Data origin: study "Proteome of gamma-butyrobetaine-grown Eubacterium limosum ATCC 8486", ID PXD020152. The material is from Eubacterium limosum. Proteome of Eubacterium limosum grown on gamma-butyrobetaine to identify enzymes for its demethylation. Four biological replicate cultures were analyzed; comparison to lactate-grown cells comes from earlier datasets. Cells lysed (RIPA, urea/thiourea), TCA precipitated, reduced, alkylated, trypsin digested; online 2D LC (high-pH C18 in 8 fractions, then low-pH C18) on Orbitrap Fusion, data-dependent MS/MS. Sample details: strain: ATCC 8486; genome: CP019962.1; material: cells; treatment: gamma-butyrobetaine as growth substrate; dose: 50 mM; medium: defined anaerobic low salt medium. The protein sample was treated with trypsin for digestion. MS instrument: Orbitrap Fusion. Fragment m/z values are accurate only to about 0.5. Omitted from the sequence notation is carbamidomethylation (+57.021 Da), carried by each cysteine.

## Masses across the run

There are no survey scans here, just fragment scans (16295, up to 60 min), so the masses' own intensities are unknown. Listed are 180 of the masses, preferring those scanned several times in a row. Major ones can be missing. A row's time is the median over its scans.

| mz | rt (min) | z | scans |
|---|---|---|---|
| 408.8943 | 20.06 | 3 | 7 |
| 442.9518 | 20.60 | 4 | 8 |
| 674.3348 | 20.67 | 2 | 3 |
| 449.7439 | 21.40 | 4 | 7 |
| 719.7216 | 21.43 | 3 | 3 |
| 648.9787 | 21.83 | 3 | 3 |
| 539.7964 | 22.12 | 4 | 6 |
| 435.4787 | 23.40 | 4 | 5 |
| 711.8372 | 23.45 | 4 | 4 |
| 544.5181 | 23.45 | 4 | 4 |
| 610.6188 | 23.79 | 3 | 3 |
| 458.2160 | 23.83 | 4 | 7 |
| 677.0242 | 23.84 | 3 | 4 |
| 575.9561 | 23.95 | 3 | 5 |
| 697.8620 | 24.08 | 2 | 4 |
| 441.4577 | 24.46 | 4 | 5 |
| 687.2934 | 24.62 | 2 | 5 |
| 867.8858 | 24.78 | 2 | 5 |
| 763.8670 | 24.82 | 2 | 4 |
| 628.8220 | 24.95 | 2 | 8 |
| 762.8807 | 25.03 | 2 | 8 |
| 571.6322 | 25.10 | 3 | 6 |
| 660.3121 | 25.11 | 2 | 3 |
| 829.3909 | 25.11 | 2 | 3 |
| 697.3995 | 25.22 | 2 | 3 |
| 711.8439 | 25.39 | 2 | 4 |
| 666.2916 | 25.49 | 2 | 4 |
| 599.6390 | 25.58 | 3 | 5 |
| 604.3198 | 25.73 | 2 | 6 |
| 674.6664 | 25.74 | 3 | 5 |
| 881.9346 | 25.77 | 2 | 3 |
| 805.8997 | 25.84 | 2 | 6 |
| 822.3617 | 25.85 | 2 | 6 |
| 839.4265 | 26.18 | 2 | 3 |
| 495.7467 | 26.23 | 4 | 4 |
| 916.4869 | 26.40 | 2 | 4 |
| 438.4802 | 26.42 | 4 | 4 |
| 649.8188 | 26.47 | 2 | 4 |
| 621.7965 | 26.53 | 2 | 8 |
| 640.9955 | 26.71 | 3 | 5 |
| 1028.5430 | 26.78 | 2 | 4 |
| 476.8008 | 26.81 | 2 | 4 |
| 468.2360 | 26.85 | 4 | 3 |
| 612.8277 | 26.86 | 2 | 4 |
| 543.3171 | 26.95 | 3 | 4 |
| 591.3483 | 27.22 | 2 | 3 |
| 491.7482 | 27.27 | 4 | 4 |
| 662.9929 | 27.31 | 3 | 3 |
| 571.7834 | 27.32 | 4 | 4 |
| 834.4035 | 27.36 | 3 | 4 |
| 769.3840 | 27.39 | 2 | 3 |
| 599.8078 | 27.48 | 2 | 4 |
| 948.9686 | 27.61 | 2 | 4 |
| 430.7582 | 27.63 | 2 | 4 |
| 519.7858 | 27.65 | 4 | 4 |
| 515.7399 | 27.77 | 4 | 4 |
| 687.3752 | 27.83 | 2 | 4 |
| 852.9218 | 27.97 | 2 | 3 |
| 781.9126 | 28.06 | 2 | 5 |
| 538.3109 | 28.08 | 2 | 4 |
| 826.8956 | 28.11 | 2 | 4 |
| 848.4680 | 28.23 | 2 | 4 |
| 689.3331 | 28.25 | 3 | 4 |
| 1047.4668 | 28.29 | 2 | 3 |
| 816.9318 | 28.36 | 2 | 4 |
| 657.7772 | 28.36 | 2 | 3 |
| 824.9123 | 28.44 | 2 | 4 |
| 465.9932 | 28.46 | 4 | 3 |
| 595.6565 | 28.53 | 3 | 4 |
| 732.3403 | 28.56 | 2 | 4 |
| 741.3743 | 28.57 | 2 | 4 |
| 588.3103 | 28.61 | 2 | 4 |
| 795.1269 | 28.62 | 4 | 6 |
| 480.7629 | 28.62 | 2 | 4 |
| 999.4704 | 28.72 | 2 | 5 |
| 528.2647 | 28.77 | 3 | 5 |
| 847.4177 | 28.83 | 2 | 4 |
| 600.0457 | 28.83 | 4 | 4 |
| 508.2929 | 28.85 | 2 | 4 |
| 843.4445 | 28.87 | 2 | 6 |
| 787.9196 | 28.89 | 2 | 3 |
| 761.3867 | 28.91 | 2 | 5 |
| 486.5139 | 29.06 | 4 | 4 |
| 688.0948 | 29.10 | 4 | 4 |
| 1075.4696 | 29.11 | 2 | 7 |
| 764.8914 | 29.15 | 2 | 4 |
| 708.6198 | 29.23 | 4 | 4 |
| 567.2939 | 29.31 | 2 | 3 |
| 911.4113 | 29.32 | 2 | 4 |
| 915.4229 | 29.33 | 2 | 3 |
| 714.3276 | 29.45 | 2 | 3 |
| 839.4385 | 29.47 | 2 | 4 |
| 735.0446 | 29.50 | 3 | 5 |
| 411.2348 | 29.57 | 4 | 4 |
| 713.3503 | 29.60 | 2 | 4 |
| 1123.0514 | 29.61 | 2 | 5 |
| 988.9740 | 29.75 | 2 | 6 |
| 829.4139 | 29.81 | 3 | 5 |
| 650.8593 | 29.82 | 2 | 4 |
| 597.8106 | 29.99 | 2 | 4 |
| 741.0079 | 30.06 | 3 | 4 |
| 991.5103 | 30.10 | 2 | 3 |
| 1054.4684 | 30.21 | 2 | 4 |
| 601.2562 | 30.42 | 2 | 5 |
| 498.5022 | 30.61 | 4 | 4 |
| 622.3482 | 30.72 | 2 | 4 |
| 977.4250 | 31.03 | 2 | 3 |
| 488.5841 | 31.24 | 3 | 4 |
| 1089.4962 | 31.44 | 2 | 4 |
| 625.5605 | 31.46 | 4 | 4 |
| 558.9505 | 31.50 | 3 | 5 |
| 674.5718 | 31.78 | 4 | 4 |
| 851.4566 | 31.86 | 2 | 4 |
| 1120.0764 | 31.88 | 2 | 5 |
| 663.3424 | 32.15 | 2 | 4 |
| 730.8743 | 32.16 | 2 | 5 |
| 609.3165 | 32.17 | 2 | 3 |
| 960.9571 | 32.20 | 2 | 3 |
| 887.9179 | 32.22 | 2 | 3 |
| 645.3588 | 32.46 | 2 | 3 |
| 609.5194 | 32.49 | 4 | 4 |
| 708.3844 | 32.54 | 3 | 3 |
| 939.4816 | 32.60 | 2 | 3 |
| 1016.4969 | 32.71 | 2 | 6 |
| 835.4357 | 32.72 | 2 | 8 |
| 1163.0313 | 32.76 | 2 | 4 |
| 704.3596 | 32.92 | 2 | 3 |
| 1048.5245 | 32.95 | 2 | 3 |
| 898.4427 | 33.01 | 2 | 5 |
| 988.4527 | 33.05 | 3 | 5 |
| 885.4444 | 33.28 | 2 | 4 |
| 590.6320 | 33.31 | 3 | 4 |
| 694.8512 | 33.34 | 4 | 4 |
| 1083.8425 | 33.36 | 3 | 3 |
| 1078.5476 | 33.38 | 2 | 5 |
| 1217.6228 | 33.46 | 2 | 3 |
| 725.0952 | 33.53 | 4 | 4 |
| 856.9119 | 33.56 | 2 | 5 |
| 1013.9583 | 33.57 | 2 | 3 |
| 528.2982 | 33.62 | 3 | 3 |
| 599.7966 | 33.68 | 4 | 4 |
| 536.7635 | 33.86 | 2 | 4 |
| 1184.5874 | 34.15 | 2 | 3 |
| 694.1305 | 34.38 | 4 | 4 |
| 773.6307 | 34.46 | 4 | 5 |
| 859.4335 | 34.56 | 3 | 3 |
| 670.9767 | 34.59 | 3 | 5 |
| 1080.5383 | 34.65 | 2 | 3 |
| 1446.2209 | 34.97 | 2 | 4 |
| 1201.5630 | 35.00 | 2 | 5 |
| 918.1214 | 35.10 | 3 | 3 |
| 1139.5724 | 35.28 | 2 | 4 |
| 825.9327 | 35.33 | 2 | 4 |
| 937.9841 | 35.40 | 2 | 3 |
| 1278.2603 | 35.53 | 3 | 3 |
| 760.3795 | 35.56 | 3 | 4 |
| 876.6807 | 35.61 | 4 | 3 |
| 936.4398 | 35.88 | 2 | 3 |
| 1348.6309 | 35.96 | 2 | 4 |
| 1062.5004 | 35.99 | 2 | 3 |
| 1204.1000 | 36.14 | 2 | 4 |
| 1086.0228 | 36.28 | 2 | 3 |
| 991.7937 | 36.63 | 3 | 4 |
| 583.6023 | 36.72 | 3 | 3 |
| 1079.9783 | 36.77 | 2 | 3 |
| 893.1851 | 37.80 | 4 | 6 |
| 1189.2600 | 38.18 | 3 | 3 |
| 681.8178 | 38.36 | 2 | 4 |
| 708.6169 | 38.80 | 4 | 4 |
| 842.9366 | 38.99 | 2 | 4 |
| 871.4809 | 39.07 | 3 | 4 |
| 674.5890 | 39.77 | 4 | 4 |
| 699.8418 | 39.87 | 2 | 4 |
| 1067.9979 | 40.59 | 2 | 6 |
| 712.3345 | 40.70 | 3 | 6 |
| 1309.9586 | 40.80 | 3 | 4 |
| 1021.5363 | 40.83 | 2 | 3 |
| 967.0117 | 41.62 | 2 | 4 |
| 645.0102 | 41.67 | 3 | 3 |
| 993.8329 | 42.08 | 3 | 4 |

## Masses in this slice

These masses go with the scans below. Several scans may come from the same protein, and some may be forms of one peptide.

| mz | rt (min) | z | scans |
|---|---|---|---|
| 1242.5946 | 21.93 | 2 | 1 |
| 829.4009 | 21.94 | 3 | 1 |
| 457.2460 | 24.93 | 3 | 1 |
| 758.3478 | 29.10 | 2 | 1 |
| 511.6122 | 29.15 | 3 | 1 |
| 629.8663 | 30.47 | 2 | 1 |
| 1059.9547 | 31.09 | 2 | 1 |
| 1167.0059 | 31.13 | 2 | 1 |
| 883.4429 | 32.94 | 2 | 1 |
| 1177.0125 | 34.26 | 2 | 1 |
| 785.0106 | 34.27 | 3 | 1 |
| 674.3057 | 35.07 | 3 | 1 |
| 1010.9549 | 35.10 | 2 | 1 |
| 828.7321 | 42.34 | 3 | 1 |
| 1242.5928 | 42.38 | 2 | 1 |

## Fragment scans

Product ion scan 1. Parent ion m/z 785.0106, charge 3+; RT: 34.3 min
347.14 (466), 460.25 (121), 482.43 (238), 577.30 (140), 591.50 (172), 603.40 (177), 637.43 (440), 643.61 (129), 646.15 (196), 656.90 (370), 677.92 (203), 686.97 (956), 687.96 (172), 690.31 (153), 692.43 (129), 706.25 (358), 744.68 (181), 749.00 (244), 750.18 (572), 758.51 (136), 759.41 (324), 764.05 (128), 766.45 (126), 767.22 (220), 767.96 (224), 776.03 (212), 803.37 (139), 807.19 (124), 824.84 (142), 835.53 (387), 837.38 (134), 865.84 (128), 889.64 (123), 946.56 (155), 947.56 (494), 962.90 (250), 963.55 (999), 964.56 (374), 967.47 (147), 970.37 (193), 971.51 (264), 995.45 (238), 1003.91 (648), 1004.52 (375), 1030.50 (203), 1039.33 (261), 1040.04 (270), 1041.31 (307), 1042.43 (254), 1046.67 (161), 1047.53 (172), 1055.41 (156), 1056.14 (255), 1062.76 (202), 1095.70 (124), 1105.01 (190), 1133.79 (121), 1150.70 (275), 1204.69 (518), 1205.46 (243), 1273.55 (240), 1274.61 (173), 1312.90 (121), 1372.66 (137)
Fragment ions: 347.14 [y3 +AEK]; 460.25 [y4 +I]; 591.50 [y5 +M]; 835.53 [y7 +DE]; 963.55 [y8 +Q]; 482.43 [y8++]; 1062.76 [y9 +V]; 656.90 [y11++ +YS]; 692.43 [y12++ +A]; 824.84 [y14++ +TY]; 962.90 [y16++ +FE]; 1055.41 [y18++ +AD]; 577.30 [b5]; 706.25 [b6 +E]; 807.19 [b7 +T]; 970.37 [b8 +Y]; 1041.31 [b9 +A]; 1204.69 [b10 +Y]; 646.15 [b11++ +S]; 947.56 [b16++]; 1003.91 [b17++ +I]; 1273.55 [b11-H2O]; 637.43 [b11-H2O++]; 686.97 [b12-H2O++]; 1030.50 [b18-H2O++]; 964.56 [y8 iso1]; 1042.43 [b9 iso1]; 1274.61 [b11-H2O iso1]
Peptide call: DQADFETYAYSVQDEMIAEK
How sure: very strong, 99%
Source protein: Uncharacterized protein (B2M23_11395, A0AAC9QUM9)

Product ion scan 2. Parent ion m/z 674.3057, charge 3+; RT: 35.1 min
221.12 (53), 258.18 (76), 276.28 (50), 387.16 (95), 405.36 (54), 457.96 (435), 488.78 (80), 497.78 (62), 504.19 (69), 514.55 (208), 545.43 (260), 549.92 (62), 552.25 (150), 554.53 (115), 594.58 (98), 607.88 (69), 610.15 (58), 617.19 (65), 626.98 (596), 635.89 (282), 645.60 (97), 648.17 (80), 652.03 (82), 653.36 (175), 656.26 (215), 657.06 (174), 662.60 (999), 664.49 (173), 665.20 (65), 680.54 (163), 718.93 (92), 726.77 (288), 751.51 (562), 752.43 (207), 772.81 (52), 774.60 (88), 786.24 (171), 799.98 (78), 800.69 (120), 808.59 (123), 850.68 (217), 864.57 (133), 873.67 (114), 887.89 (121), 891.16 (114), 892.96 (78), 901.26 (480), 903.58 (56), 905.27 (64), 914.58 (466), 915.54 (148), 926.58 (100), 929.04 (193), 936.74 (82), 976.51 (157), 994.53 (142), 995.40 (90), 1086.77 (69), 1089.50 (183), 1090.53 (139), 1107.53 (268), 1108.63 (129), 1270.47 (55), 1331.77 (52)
Fragment ions: 276.28 [y2 +EK]; 405.36 [y3 +E]; 552.25 [y4 +F]; 680.54 [y5 +Q]; 751.51 [y6 +A]; 914.58 [y7 +Y]; 457.96 [y7++]; 514.55 [y8++ +L]; 549.92 [y9++ +A]; 786.24 [y13++]; 850.68 [y14++ +E]; 901.26 [y15++ +T]; 221.12 [b2 +GY]; 808.59 [b7]; 994.53 [b9 +DA]; 497.78 [b9++]; 1107.53 [b10 +L]; 554.53 [b10++]; 1270.47 [b11 +Y]; 635.89 [b11++]; 873.67 [b15++]; 258.18 [y2-H2O]; 976.51 [b9-H2O]; 488.78 [b9-H2O++]; 1089.50 [b10-H2O]; 545.43 [b10-H2O++]; 626.98 [b11-H2O++]; 662.60 [b12-H2O++]; 799.98 [b14-H2O++]; 864.57 [b15-H2O++]; 929.04 [b16-H2O++]; 752.43 [y6 iso1]; 915.54 [y7 iso1]; 995.40 [b9 iso1]; 1090.53 [b10-H2O iso1]; 1108.63 [b10 iso1]
Peptide call: GYTEEDIDALYAQFEEK
How sure: very strong, 99%
Source protein: Phosphonoacetaldehyde hydrolase (phnX, A0AAC9QWH4)

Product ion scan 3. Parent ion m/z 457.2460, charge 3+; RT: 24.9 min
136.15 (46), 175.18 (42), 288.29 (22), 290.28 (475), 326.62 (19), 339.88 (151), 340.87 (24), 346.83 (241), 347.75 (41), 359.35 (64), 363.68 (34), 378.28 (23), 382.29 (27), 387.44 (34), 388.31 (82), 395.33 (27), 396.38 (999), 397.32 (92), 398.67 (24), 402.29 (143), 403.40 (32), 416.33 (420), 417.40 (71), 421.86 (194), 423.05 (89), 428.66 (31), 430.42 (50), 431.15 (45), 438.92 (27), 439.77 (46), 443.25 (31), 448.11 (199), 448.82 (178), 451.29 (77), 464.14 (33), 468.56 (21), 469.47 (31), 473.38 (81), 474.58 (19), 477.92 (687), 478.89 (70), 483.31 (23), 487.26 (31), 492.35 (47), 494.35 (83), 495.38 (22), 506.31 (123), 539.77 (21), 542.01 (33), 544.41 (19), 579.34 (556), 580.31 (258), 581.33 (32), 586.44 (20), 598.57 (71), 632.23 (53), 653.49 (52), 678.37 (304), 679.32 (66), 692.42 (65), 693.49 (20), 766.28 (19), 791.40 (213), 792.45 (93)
Fragment ions: 175.18 [y1 +R]; 288.29 [y2 +I]; 359.35 [y3 +A]; 416.33 [y4 +G]; 579.34 [y5 +Y]; 290.28 [y5++]; 692.42 [y6 +I]; 346.83 [y6++]; 382.29 [y7++ +A]; 395.33 [b4]; 678.37 [b7 +DPA]; 339.88 [b7++]; 791.40 [b8 +I]; 396.38 [b8++]; 477.92 [b9++ +Y]; 506.31 [b10++ +G]; 136.15 [imm. Y]; 417.40 [y4 iso1]; 580.31 [y5 iso1]; 679.32 [b7 iso1]; 693.49 [y6 iso1]; 792.45 [b8 iso1]
Peptide call: VHTGDPAIYGAIR
How sure: very strong, 99%
Source protein: Precorrin-4 C(11)-methyltransferase (cobM, A0AAC9QUW2)

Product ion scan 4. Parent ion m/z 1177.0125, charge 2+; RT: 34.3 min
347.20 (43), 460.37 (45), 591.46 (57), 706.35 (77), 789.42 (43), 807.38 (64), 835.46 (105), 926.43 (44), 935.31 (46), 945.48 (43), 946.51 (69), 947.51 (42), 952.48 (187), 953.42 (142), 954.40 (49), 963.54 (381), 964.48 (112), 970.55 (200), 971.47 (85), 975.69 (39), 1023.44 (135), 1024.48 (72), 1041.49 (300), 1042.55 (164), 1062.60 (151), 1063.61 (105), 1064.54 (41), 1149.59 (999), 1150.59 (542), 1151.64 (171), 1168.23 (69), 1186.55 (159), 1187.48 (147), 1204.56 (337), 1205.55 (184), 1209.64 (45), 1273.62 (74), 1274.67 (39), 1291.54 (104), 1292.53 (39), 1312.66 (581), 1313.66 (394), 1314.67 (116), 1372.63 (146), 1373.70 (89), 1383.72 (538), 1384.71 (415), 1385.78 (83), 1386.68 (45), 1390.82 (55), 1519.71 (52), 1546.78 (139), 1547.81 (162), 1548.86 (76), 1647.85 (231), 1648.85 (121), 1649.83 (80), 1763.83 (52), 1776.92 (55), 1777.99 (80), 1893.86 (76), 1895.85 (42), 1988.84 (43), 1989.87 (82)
Same neutral mass as scan 1, in a different charge state and at about the same time. Shared peaks include that scan's b9, b10, y3, y4, y5, y7, y8 and y9.
Fragment ions: 347.20 [y3 +AEK]; 460.37 [y4 +I]; 591.46 [y5 +M]; 835.46 [y7 +DE]; 963.54 [y8 +Q]; 1062.60 [y9 +V]; 1149.59 [y10 +S]; 1312.66 [y11 +Y]; 1383.72 [y12 +A]; 1546.78 [y13 +Y]; 1647.85 [y14 +T]; 1776.92 [y15 +E]; 706.35 [b6]; 807.38 [b7 +T]; 970.55 [b8 +Y]; 1041.49 [b9 +A]; 1204.56 [b10 +Y]; 1291.54 [b11 +S]; 1390.82 [b12 +V]; 1893.86 [b16]; 945.48 [y8-H2O]; 946.51 [y8-NH3]; 789.42 [b7-H2O]; 952.48 [b8-H2O]; 1023.44 [b9-H2O]; 1186.55 [b10-H2O]; 1273.62 [b11-H2O]; 1372.63 [b12-H2O]; 1988.84 [b17-H2O]; 1989.87 [b17-NH3]; 1168.23 [precursor-H2O++]; 947.51 [y8-NH3 iso1]; 964.48 [y8 iso1]; 971.47 [b8 iso1]; 1042.55 [b9 iso1]; 1063.61 [y9 iso1]; 1150.59 [y10 iso1]; 1205.55 [b10 iso1]; 1292.53 [b11 iso1]; 1313.66 [y11 iso1]; 1373.70 [b12-H2O iso1]; 1384.71 [y12 iso1]; 1547.81 [y13 iso1]; 1648.85 [y14 iso1]
Peptide call: DQADFETYAYSVQDEMIAEK
How sure: very strong, 99%
Source protein: Uncharacterized protein (B2M23_11395, A0AAC9QUM9)

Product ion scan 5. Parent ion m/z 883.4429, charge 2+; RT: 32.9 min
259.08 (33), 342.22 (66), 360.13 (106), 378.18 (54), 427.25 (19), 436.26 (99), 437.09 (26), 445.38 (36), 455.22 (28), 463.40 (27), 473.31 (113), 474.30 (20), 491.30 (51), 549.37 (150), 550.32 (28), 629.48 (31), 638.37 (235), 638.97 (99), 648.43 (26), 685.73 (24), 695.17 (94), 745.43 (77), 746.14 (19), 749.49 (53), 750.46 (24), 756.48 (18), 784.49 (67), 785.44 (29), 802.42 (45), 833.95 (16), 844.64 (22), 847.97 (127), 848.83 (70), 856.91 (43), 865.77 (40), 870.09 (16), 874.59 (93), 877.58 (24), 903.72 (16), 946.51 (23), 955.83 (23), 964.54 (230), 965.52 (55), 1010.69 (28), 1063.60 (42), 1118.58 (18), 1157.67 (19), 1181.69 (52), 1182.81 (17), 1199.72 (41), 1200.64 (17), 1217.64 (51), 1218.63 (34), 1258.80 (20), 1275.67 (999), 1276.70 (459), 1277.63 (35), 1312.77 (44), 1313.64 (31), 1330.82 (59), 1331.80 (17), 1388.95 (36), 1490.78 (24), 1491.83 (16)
Fragment ions: 436.26 [y3 +CTR]; 549.37 [y4 +I]; 648.43 [y5 +V]; 749.49 [y6 +T]; 877.58 [y7 +Q]; 964.54 [y8 +S]; 1063.60 [y9 +V]; 1275.67 [y11 +PD]; 638.37 [y11++]; 695.17 [y12++ +L]; 745.43 [y13++ +T]; 378.18 [b3 +EFT]; 491.30 [b4 +L]; 802.42 [b7 +PDV]; 1118.58 [b10 +SQT]; 1217.64 [b11 +V]; 1330.82 [b12 +I]; 1490.78 [b13 +C]; 946.51 [y8-H2O]; 259.08 [b2-H2O]; 360.13 [b3-H2O]; 473.31 [b4-H2O]; 784.49 [b7-H2O]; 1199.72 [b11-H2O]; 1312.77 [b12-H2O]; 463.40 [a4]; 874.59 [precursor-H2O++]; 437.09 [y3 iso1]; 550.32 [y4 iso1]; 750.46 [y6 iso1]; 965.52 [y8 iso1]; 1218.63 [b11 iso1]; 1276.70 [y11 iso1]; 1331.80 [b12 iso1]; 1491.83 [b13 iso1]
Peptide call: EFTLPDVSQTVICTR
How sure: very strong, 99%
Source protein: Precorrin-4 C(11)-methyltransferase (cobM, A0AAC9QUW2)

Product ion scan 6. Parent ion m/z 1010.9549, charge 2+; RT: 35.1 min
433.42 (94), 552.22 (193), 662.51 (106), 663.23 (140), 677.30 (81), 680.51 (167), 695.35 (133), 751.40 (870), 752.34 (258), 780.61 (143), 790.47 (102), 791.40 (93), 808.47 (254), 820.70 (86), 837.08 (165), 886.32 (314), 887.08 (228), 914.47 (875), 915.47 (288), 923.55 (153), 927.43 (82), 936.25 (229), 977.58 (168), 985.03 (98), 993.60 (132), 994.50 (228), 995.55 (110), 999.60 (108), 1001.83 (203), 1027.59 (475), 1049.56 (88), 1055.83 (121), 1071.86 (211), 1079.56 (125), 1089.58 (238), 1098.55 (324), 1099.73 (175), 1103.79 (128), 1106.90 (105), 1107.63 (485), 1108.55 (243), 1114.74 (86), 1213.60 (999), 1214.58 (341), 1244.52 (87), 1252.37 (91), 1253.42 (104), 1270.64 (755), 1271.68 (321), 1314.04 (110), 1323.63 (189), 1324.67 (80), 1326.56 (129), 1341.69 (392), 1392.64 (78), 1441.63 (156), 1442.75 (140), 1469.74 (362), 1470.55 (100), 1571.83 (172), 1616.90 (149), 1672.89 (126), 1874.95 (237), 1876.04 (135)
Same neutral mass as scan 2, in a different charge state and at about the same time. Recurring here: scan 2's b7, b9, b10, b11, y5, y6 and y7.
Fragment ions: 680.51 [y5]; 751.40 [y6 +A]; 914.47 [y7 +Y]; 1027.59 [y8 +L]; 1098.55 [y9 +A]; 1213.60 [y10 +D]; 1441.63 [y12 +DI]; 695.35 [b6]; 808.47 [b7 +I]; 923.55 [b8 +D]; 994.50 [b9 +A]; 1107.63 [b10 +L]; 1270.64 [b11 +Y]; 1341.69 [b12 +A]; 1469.74 [b13 +Q]; 1616.90 [b14 +F]; 1874.95 [b16 +EE]; 677.30 [b6-H2O]; 790.47 [b7-H2O]; 1089.58 [b10-H2O]; 1323.63 [b12-H2O]; 1079.56 [a10]; 552.22 [y4 or a5]; 1001.83 [precursor-H2O++]; 752.34 [y6 iso1]; 915.47 [y7 iso1]; 995.55 [b9 iso1]; 1099.73 [y9 iso1]; 1108.55 [b10 iso1]; 1214.58 [y10 iso1]; 1271.68 [b11 iso1]; 1324.67 [b12-H2O iso1]; 1442.75 [y12 iso1]; 1470.55 [b13 iso1]; 1876.04 [b16 iso1]
Peptide call: GYTEEDIDALYAQFEEK
How sure: very strong, 99%
Source protein: Phosphonoacetaldehyde hydrolase (phnX, A0AAC9QWH4)

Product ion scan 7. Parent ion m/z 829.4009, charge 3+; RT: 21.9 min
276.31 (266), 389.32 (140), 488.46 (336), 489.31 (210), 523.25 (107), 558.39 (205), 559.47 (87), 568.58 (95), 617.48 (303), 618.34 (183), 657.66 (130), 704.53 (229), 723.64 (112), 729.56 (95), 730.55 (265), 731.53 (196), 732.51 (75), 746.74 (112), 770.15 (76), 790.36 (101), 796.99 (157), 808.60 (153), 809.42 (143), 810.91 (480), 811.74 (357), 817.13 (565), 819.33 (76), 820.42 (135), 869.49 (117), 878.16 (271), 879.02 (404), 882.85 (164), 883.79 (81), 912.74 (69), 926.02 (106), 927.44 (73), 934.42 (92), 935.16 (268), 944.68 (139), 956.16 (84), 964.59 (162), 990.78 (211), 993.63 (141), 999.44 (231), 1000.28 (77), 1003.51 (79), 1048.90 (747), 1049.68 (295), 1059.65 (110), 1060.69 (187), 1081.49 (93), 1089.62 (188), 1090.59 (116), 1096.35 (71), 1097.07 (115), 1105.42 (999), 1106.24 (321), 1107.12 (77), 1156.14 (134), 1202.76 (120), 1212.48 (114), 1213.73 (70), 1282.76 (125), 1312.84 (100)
Fragment ions: 276.31 [y2 +TR]; 389.32 [y3 +I]; 488.46 [y4 +V]; 617.48 [y5 +E]; 730.55 [y6 +I]; 944.68 [y8 +DV]; 1059.65 [y9 +D]; 746.74 [y13++]; 964.59 [y17++]; 558.39 [b5]; 1081.49 [b10]; 1212.48 [b11 +M]; 657.66 [b12++ +T]; 935.16 [b17++]; 999.44 [b18++ +E]; 1048.90 [b19++ +V]; 1105.42 [b20++ +I]; 1156.14 [b21++ +T]; 819.33 [b7-NH3]; 869.49 [b16-H2O++]; 926.02 [b17-H2O++]; 990.78 [b18-H2O++]; 559.47 [b5 iso1]
Peptide call: EDAEIYN[+0.9840]SASMTLDDVIEVITR with an M+1 precursor
How sure: moderate, 80%
Other contenders: EDAEIYNSASMTLDDVIEVITR with an M+2 precursor (very weak, 10%)
Source protein: Precorrin-4 C(11)-methyltransferase (cobM, A0AAC9QUW2)

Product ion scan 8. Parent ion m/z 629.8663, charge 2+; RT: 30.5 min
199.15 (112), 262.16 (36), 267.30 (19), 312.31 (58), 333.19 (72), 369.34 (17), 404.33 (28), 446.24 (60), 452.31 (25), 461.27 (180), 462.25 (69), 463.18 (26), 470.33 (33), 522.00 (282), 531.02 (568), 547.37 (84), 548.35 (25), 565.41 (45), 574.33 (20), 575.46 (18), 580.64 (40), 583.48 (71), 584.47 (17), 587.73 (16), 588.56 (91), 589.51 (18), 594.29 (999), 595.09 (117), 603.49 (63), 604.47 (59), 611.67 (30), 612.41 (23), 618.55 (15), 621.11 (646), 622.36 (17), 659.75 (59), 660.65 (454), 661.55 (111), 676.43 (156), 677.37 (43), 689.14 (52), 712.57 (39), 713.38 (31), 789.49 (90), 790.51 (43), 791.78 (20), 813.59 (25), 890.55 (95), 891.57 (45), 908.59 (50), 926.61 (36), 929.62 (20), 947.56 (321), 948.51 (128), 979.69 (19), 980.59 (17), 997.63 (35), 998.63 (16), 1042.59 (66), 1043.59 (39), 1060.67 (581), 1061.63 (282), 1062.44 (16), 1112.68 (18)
Fragment ions: 262.16 [y2 +DK]; 333.19 [y3 +A]; 446.24 [y4 +I]; 547.37 [y5 +T]; 676.43 [y6 +E]; 789.49 [y7 +L]; 890.55 [y8 +T]; 947.56 [y9 +G]; 1060.67 [y10 +L]; 531.02 [y10++]; 580.64 [y11++ +V]; 199.15 [b2 +VV]; 312.31 [b3 +L]; 369.34 [b4 +G]; 470.33 [b5 +T]; 583.48 [b6 +L]; 712.57 [b7 +E]; 813.59 [b8 +T]; 926.61 [b9 +I]; 997.63 [b10 +A]; 1112.68 [b11 +D]; 929.62 [y9-H2O]; 1042.59 [y10-H2O]; 522.00 [y10-H2O++]; 452.31 [b5-H2O]; 565.41 [b6-H2O]; 908.59 [b9-H2O]; 621.11 [precursor-H2O++]; 548.35 [y5 iso1]; 584.47 [b6 iso1]; 677.37 [y6 iso1]; 790.51 [y7 iso1]; 891.57 [y8 iso1]; 948.51 [y9 iso1]; 998.63 [b10 iso1]; 1061.63 [y10 iso1]
Peptide call: VVLGTLETIADK
How sure: very strong, 99%
Source protein: Precorrin-4 C(11)-methyltransferase (cobM, A0AAC9QUW2)

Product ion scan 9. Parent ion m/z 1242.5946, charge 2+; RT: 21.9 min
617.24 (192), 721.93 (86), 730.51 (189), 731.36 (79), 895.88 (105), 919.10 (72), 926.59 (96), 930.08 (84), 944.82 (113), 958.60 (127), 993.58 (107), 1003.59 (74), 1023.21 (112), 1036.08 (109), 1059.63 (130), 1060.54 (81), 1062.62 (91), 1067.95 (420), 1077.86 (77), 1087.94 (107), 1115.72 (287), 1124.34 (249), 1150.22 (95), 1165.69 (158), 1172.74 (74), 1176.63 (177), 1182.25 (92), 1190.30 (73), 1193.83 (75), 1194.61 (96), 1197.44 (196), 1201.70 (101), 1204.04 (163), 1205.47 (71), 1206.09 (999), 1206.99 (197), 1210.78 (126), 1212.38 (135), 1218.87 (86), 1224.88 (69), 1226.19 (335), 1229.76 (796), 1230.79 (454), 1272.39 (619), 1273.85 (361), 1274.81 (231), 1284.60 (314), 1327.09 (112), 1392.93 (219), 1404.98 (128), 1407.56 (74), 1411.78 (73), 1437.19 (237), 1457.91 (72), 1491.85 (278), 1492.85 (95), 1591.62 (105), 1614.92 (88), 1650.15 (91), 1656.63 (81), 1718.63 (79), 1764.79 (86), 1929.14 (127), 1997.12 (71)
Fragment ions: 617.24 [y5]; 730.51 [y6 +I]; 944.82 [y8 +DV]; 1059.63 [y9 +D]; 1172.74 [y10 +L]; 1273.85 [y11 +T]; 1404.98 [y12 +M]; 1491.85 [y13 +S]; 1650.15 [y15 +SA]; 993.58 [b9]; 1997.12 [b18]; 926.59 [y8-H2O]; 1062.62 [b10-H2O]; 1194.61 [b11-NH3]; 1407.56 [b13-H2O]; 731.36 [y6 iso1]; 1060.54 [y9 iso1]; 1274.81 [y11 iso1]; 1492.85 [y13 iso1]
Peptide call: EDAEIYNSASMTLDDVIEVITR
How sure: strong, 90%
Source protein: Precorrin-4 C(11)-methyltransferase (cobM, A0AAC9QUW2)

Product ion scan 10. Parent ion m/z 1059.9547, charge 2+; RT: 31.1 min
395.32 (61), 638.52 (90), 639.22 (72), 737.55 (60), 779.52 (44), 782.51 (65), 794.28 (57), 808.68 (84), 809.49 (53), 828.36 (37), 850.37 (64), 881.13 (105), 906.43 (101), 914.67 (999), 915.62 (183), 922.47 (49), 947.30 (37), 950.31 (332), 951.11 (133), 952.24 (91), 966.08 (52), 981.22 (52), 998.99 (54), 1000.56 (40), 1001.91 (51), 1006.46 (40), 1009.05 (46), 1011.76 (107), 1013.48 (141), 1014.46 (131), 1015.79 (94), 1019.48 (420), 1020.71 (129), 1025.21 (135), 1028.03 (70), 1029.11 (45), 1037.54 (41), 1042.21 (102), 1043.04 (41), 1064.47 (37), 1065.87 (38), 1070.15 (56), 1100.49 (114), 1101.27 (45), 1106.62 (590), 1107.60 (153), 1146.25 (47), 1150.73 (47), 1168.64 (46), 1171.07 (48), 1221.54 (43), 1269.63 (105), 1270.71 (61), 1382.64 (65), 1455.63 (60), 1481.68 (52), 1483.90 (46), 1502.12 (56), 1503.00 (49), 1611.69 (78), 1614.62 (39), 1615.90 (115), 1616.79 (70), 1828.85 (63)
Fragment ions: 395.32 [y3 +YGR]; 638.52 [y5 +EN]; 737.55 [y6 +V]; 922.47 [y8 +NA]; 1019.48 [y9 +P]; 1106.62 [y10 +S]; 1269.63 [y11 +Y]; 1455.63 [y12 +W]; 1615.90 [y13 +C]; 914.67 [y15++ +PD]; 950.31 [y16++ +A]; 850.37 [b7]; 1013.48 [b8 +Y]; 1100.49 [b9 +S]; 1382.64 [b12 +PNA]; 1481.68 [b13 +V]; 808.68 [y7 or y13++]; 1107.60 [y10 iso1]; 1270.71 [y11 iso1]; 1616.79 [y13 iso1]
Peptide call: GYAPDCWYSPNAVENYGR
How sure: very strong, 99%
Source protein: Phosphonoacetaldehyde hydrolase (phnX, A0AAC9QWH4)

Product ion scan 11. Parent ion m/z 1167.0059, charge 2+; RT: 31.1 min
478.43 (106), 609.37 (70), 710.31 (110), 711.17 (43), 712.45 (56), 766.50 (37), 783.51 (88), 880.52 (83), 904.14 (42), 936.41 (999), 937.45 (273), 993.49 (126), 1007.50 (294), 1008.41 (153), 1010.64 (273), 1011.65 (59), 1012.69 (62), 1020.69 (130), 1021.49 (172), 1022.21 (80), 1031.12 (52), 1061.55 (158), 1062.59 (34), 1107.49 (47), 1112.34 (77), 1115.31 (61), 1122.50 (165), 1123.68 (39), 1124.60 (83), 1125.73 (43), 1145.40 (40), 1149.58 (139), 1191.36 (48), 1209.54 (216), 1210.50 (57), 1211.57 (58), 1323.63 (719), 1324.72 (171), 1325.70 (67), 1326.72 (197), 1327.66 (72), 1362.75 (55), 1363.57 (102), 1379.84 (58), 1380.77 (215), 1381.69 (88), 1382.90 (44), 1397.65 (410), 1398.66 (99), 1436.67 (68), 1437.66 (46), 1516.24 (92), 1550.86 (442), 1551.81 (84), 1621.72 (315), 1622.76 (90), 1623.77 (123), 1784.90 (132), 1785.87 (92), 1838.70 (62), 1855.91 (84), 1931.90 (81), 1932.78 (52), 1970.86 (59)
Fragment ions: 478.43 [y4]; 609.37 [y5 +M]; 710.31 [y6 +T]; 936.41 [y8 +PE]; 1007.50 [y9 +A]; 1122.50 [y10 +D]; 1209.54 [y11 +S]; 1323.63 [y12 +N]; 1436.67 [y13 +I]; 1550.86 [y14 +N]; 1621.72 [y15 +A]; 1784.90 [y16 +Y]; 1931.90 [y17 +F]; 712.45 [b5]; 783.51 [b6 +A]; 1010.64 [b8 +NI]; 1124.60 [b9 +N]; 1211.57 [b10 +S]; 1326.72 [b11 +D]; 1397.65 [b12 +A]; 1623.77 [b14 +PE]; 1855.91 [b16 +TM]; 1970.86 [b17 +D]; 1021.49 [y18-H2O++]; 766.50 [b6-NH3]; 880.52 [b7-NH3]; 993.49 [b8-NH3]; 1107.49 [b9-NH3]; 1838.70 [b16-NH3]; 711.17 [y6 iso1]; 937.45 [y8 iso1]; 1008.41 [y9 iso1]; 1011.65 [b8 iso1]; 1123.68 [y10 iso1]; 1125.73 [b9 iso1]; 1210.50 [y11 iso1]; 1324.72 [y12 iso1]; 1327.66 [b11 iso1]; 1398.66 [b12 iso1]; 1437.66 [y13 iso1]; 1551.81 [y14 iso1]; 1622.76 [y15 iso1]; 1785.87 [y16 iso1]; 1932.78 [y17 iso1]
Peptide call: ICQFYANINSDAPETMDMGR
How sure: very strong, 99%
Source protein: Uncharacterized protein (B2M23_11395, A0AAC9QUM9)

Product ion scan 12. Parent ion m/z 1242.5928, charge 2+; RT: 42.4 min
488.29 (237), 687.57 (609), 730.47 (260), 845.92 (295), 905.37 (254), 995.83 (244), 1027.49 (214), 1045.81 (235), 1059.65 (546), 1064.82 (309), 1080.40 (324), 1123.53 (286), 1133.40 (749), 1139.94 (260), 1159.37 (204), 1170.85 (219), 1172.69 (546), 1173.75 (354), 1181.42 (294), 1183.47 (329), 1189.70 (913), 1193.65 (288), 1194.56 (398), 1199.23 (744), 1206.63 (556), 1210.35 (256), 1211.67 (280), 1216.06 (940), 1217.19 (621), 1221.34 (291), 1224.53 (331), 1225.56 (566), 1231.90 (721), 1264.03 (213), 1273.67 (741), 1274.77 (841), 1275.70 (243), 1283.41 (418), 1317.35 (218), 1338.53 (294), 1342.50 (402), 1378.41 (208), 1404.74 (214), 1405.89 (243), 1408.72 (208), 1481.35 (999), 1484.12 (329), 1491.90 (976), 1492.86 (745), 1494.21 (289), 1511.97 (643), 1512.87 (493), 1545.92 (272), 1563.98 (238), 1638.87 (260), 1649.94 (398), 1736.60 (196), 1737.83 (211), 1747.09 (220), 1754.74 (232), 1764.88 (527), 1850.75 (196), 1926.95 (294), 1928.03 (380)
Same precursor as scan 9, but 20 min later. Recurring here: scan 9's y6, y9, y10, y11, y12, y13 and y15.
Fragment ions: 488.29 [y4]; 730.47 [y6 +IE]; 1059.65 [y9 +DDV]; 1172.69 [y10 +L]; 1273.67 [y11 +T]; 1404.74 [y12 +M]; 1491.90 [y13 +S]; 1649.94 [y15 +SA]; 1926.95 [y17 +YN]; 1080.40 [b10]; 1211.67 [b11 +M]; 1754.74 [b16]; 1545.92 [y14-NH3]; 905.37 [b8-NH3]; 1194.56 [b11-NH3]; 1408.72 [b13-NH3]; 1173.75 [y10 iso1]; 1492.86 [y13 iso1]; 1928.03 [y17 iso1]
Peptide call: EDAEIYNSASMTLDDVIEVITR
How sure: strong, 90%
Source protein: Precorrin-4 C(11)-methyltransferase (cobM, A0AAC9QUW2)

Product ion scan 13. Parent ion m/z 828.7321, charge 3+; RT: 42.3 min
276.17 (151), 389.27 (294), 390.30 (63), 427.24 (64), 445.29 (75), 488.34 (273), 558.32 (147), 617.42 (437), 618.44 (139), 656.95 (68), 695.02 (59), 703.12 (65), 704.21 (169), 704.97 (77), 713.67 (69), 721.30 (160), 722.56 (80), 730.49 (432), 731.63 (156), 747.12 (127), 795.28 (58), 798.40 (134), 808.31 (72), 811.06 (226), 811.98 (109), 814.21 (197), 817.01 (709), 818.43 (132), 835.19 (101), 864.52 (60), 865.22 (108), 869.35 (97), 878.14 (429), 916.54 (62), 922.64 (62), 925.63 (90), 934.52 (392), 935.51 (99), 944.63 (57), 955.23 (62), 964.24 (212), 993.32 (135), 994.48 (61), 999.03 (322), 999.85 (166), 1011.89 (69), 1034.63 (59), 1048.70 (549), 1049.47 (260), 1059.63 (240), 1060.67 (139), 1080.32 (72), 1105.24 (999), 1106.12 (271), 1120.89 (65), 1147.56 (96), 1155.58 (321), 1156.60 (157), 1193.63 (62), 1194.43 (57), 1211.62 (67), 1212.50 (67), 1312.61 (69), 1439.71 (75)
The same neutral mass as scan 9, in a different charge state, but 20 min later. Recurring here: scan 9's b9, y5, y6, y8 and y9.
Fragment ions: 276.17 [y2 +TR]; 389.27 [y3 +I]; 488.34 [y4 +V]; 617.42 [y5 +E]; 730.49 [y6 +I]; 944.63 [y8 +DV]; 1059.63 [y9 +D]; 703.12 [y12++ +MTL]; 964.24 [y17++]; 445.29 [b4]; 558.32 [b5 +I]; 721.30 [b6 +Y]; 993.32 [b9 +NSA]; 1211.62 [b11 +SM]; 1312.61 [b12 +T]; 656.95 [b12++]; 878.14 [b16++]; 934.52 [b17++ +I]; 999.03 [b18++ +E]; 1048.70 [b19++ +V]; 1105.24 [b20++ +I]; 1155.58 [b21++ +T]; 427.24 [b4-H2O]; 818.43 [b7-NH3]; 925.63 [b17-H2O++]; 390.30 [y3 iso1]; 618.44 [y5 iso1]; 731.63 [y6 iso1]; 994.48 [b9 iso1]; 1060.67 [y9 iso1]
Peptide call: EDAEIYNSASMTLDDVIEVITR
How sure: very strong, 99%
Source protein: Precorrin-4 C(11)-methyltransferase (cobM, A0AAC9QUW2)

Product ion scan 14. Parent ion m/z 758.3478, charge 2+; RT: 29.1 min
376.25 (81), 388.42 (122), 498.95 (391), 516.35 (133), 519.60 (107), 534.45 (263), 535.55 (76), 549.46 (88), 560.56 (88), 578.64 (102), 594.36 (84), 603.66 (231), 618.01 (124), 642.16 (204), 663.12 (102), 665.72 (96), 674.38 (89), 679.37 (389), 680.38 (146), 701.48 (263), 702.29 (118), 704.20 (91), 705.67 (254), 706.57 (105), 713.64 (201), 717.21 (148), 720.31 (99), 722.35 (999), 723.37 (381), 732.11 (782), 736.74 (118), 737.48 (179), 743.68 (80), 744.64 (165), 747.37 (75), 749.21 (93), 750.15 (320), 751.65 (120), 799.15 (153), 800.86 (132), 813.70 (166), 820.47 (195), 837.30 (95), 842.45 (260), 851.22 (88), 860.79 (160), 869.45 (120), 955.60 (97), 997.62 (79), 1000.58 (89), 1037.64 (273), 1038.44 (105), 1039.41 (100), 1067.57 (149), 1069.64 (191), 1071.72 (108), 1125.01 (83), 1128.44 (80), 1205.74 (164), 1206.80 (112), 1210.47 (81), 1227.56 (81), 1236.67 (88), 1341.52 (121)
Fragment ions: 388.42 [y3 +VNR]; 516.35 [y4 +Q]; 679.37 [y5 +Y]; 842.45 [y6 +Y]; 955.60 [y7 +L]; 674.38 [b6]; 837.30 [b7 +Y]; 1000.58 [b8 +Y]; 1128.44 [b9 +Q]; 1227.56 [b10 +V]; 1341.52 [b11 +N]; 1210.47 [b10-NH3]; 749.21 [precursor-H2O++]; 750.15 [precursor-NH3++]; 680.38 [y5 iso1]
Peptide call: ANMEDLYYQVNR
How sure: very strong, 99%
Source protein: NAD-dependent epimerase (B2M23_18700, A0AAC9W4S2)

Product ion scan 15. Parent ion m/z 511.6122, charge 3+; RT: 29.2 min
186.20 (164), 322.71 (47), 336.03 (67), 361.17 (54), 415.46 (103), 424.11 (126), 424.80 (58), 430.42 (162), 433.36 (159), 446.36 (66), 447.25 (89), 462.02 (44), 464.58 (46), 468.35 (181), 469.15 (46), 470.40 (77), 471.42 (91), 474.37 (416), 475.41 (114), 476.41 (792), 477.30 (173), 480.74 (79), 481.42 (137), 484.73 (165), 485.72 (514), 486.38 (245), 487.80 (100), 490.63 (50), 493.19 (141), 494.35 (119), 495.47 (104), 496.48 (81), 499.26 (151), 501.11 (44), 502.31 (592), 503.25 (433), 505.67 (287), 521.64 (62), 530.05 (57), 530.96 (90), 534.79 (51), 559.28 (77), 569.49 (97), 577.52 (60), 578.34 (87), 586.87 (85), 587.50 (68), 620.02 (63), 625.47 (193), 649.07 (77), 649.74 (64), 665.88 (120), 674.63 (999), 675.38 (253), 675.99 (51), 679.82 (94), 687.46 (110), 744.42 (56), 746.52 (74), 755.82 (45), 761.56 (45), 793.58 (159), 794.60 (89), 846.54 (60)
Fragment ions: nothing assigned
Peptide call: not identified

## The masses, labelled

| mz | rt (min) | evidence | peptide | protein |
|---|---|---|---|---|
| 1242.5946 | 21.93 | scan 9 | EDAEIYNSASMTLDDVIEVITR | cobM |
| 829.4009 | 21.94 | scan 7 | EDAEIYN[+0.9840]SASMTLDDVIEVITR with an M+1 precursor (uncertain) | cobM |
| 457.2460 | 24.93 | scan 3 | VHTGDPAIYGAIR | cobM |
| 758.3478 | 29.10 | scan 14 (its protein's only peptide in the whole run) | ANMEDLYYQVNR | NAD-dependent epimerase (A0AAC9W4S2) (rests on one peptide) |
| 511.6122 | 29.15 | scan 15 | not assigned | - |
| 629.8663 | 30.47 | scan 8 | VVLGTLETIADK | cobM |
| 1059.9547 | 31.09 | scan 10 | GYAPDCWYSPNAVENYGR | phnX |
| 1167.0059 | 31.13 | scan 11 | ICQFYANINSDAPETMDMGR | Uncharacterized protein (A0AAC9QUM9) |
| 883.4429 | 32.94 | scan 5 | EFTLPDVSQTVICTR | cobM |
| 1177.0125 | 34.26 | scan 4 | DQADFETYAYSVQDEMIAEK | Uncharacterized protein (A0AAC9QUM9) |
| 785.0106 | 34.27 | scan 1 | DQADFETYAYSVQDEMIAEK | Uncharacterized protein (A0AAC9QUM9) |
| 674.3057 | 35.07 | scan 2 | GYTEEDIDALYAQFEEK | phnX |
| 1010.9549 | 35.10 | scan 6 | GYTEEDIDALYAQFEEK | phnX |
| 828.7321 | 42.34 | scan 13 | EDAEIYNSASMTLDDVIEVITR | cobM |
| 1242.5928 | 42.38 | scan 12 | EDAEIYNSASMTLDDVIEVITR | cobM |

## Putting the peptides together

- Scans 1, 4 and 11: 2 peptides of Uncharacterized protein (B2M23_11395, A0AAC9QUM9). These scans cover residues 22-41 and 59-78 of its 86 residues.
- Scans 2, 6 and 10: 2 peptides of Phosphonoacetaldehyde hydrolase (phnX, A0AAC9QWH4). These scans cover residues 76-92 and 143-160 of its 262 residues.
- Scans 3, 5, 7, 8, 9, 12 and 13: 4 peptides of Precorrin-4 C(11)-methyltransferase (cobM, A0AAC9QUW2). These scans cover residues 49-70, 81-93, 125-139 and 201-212 of its 253 residues.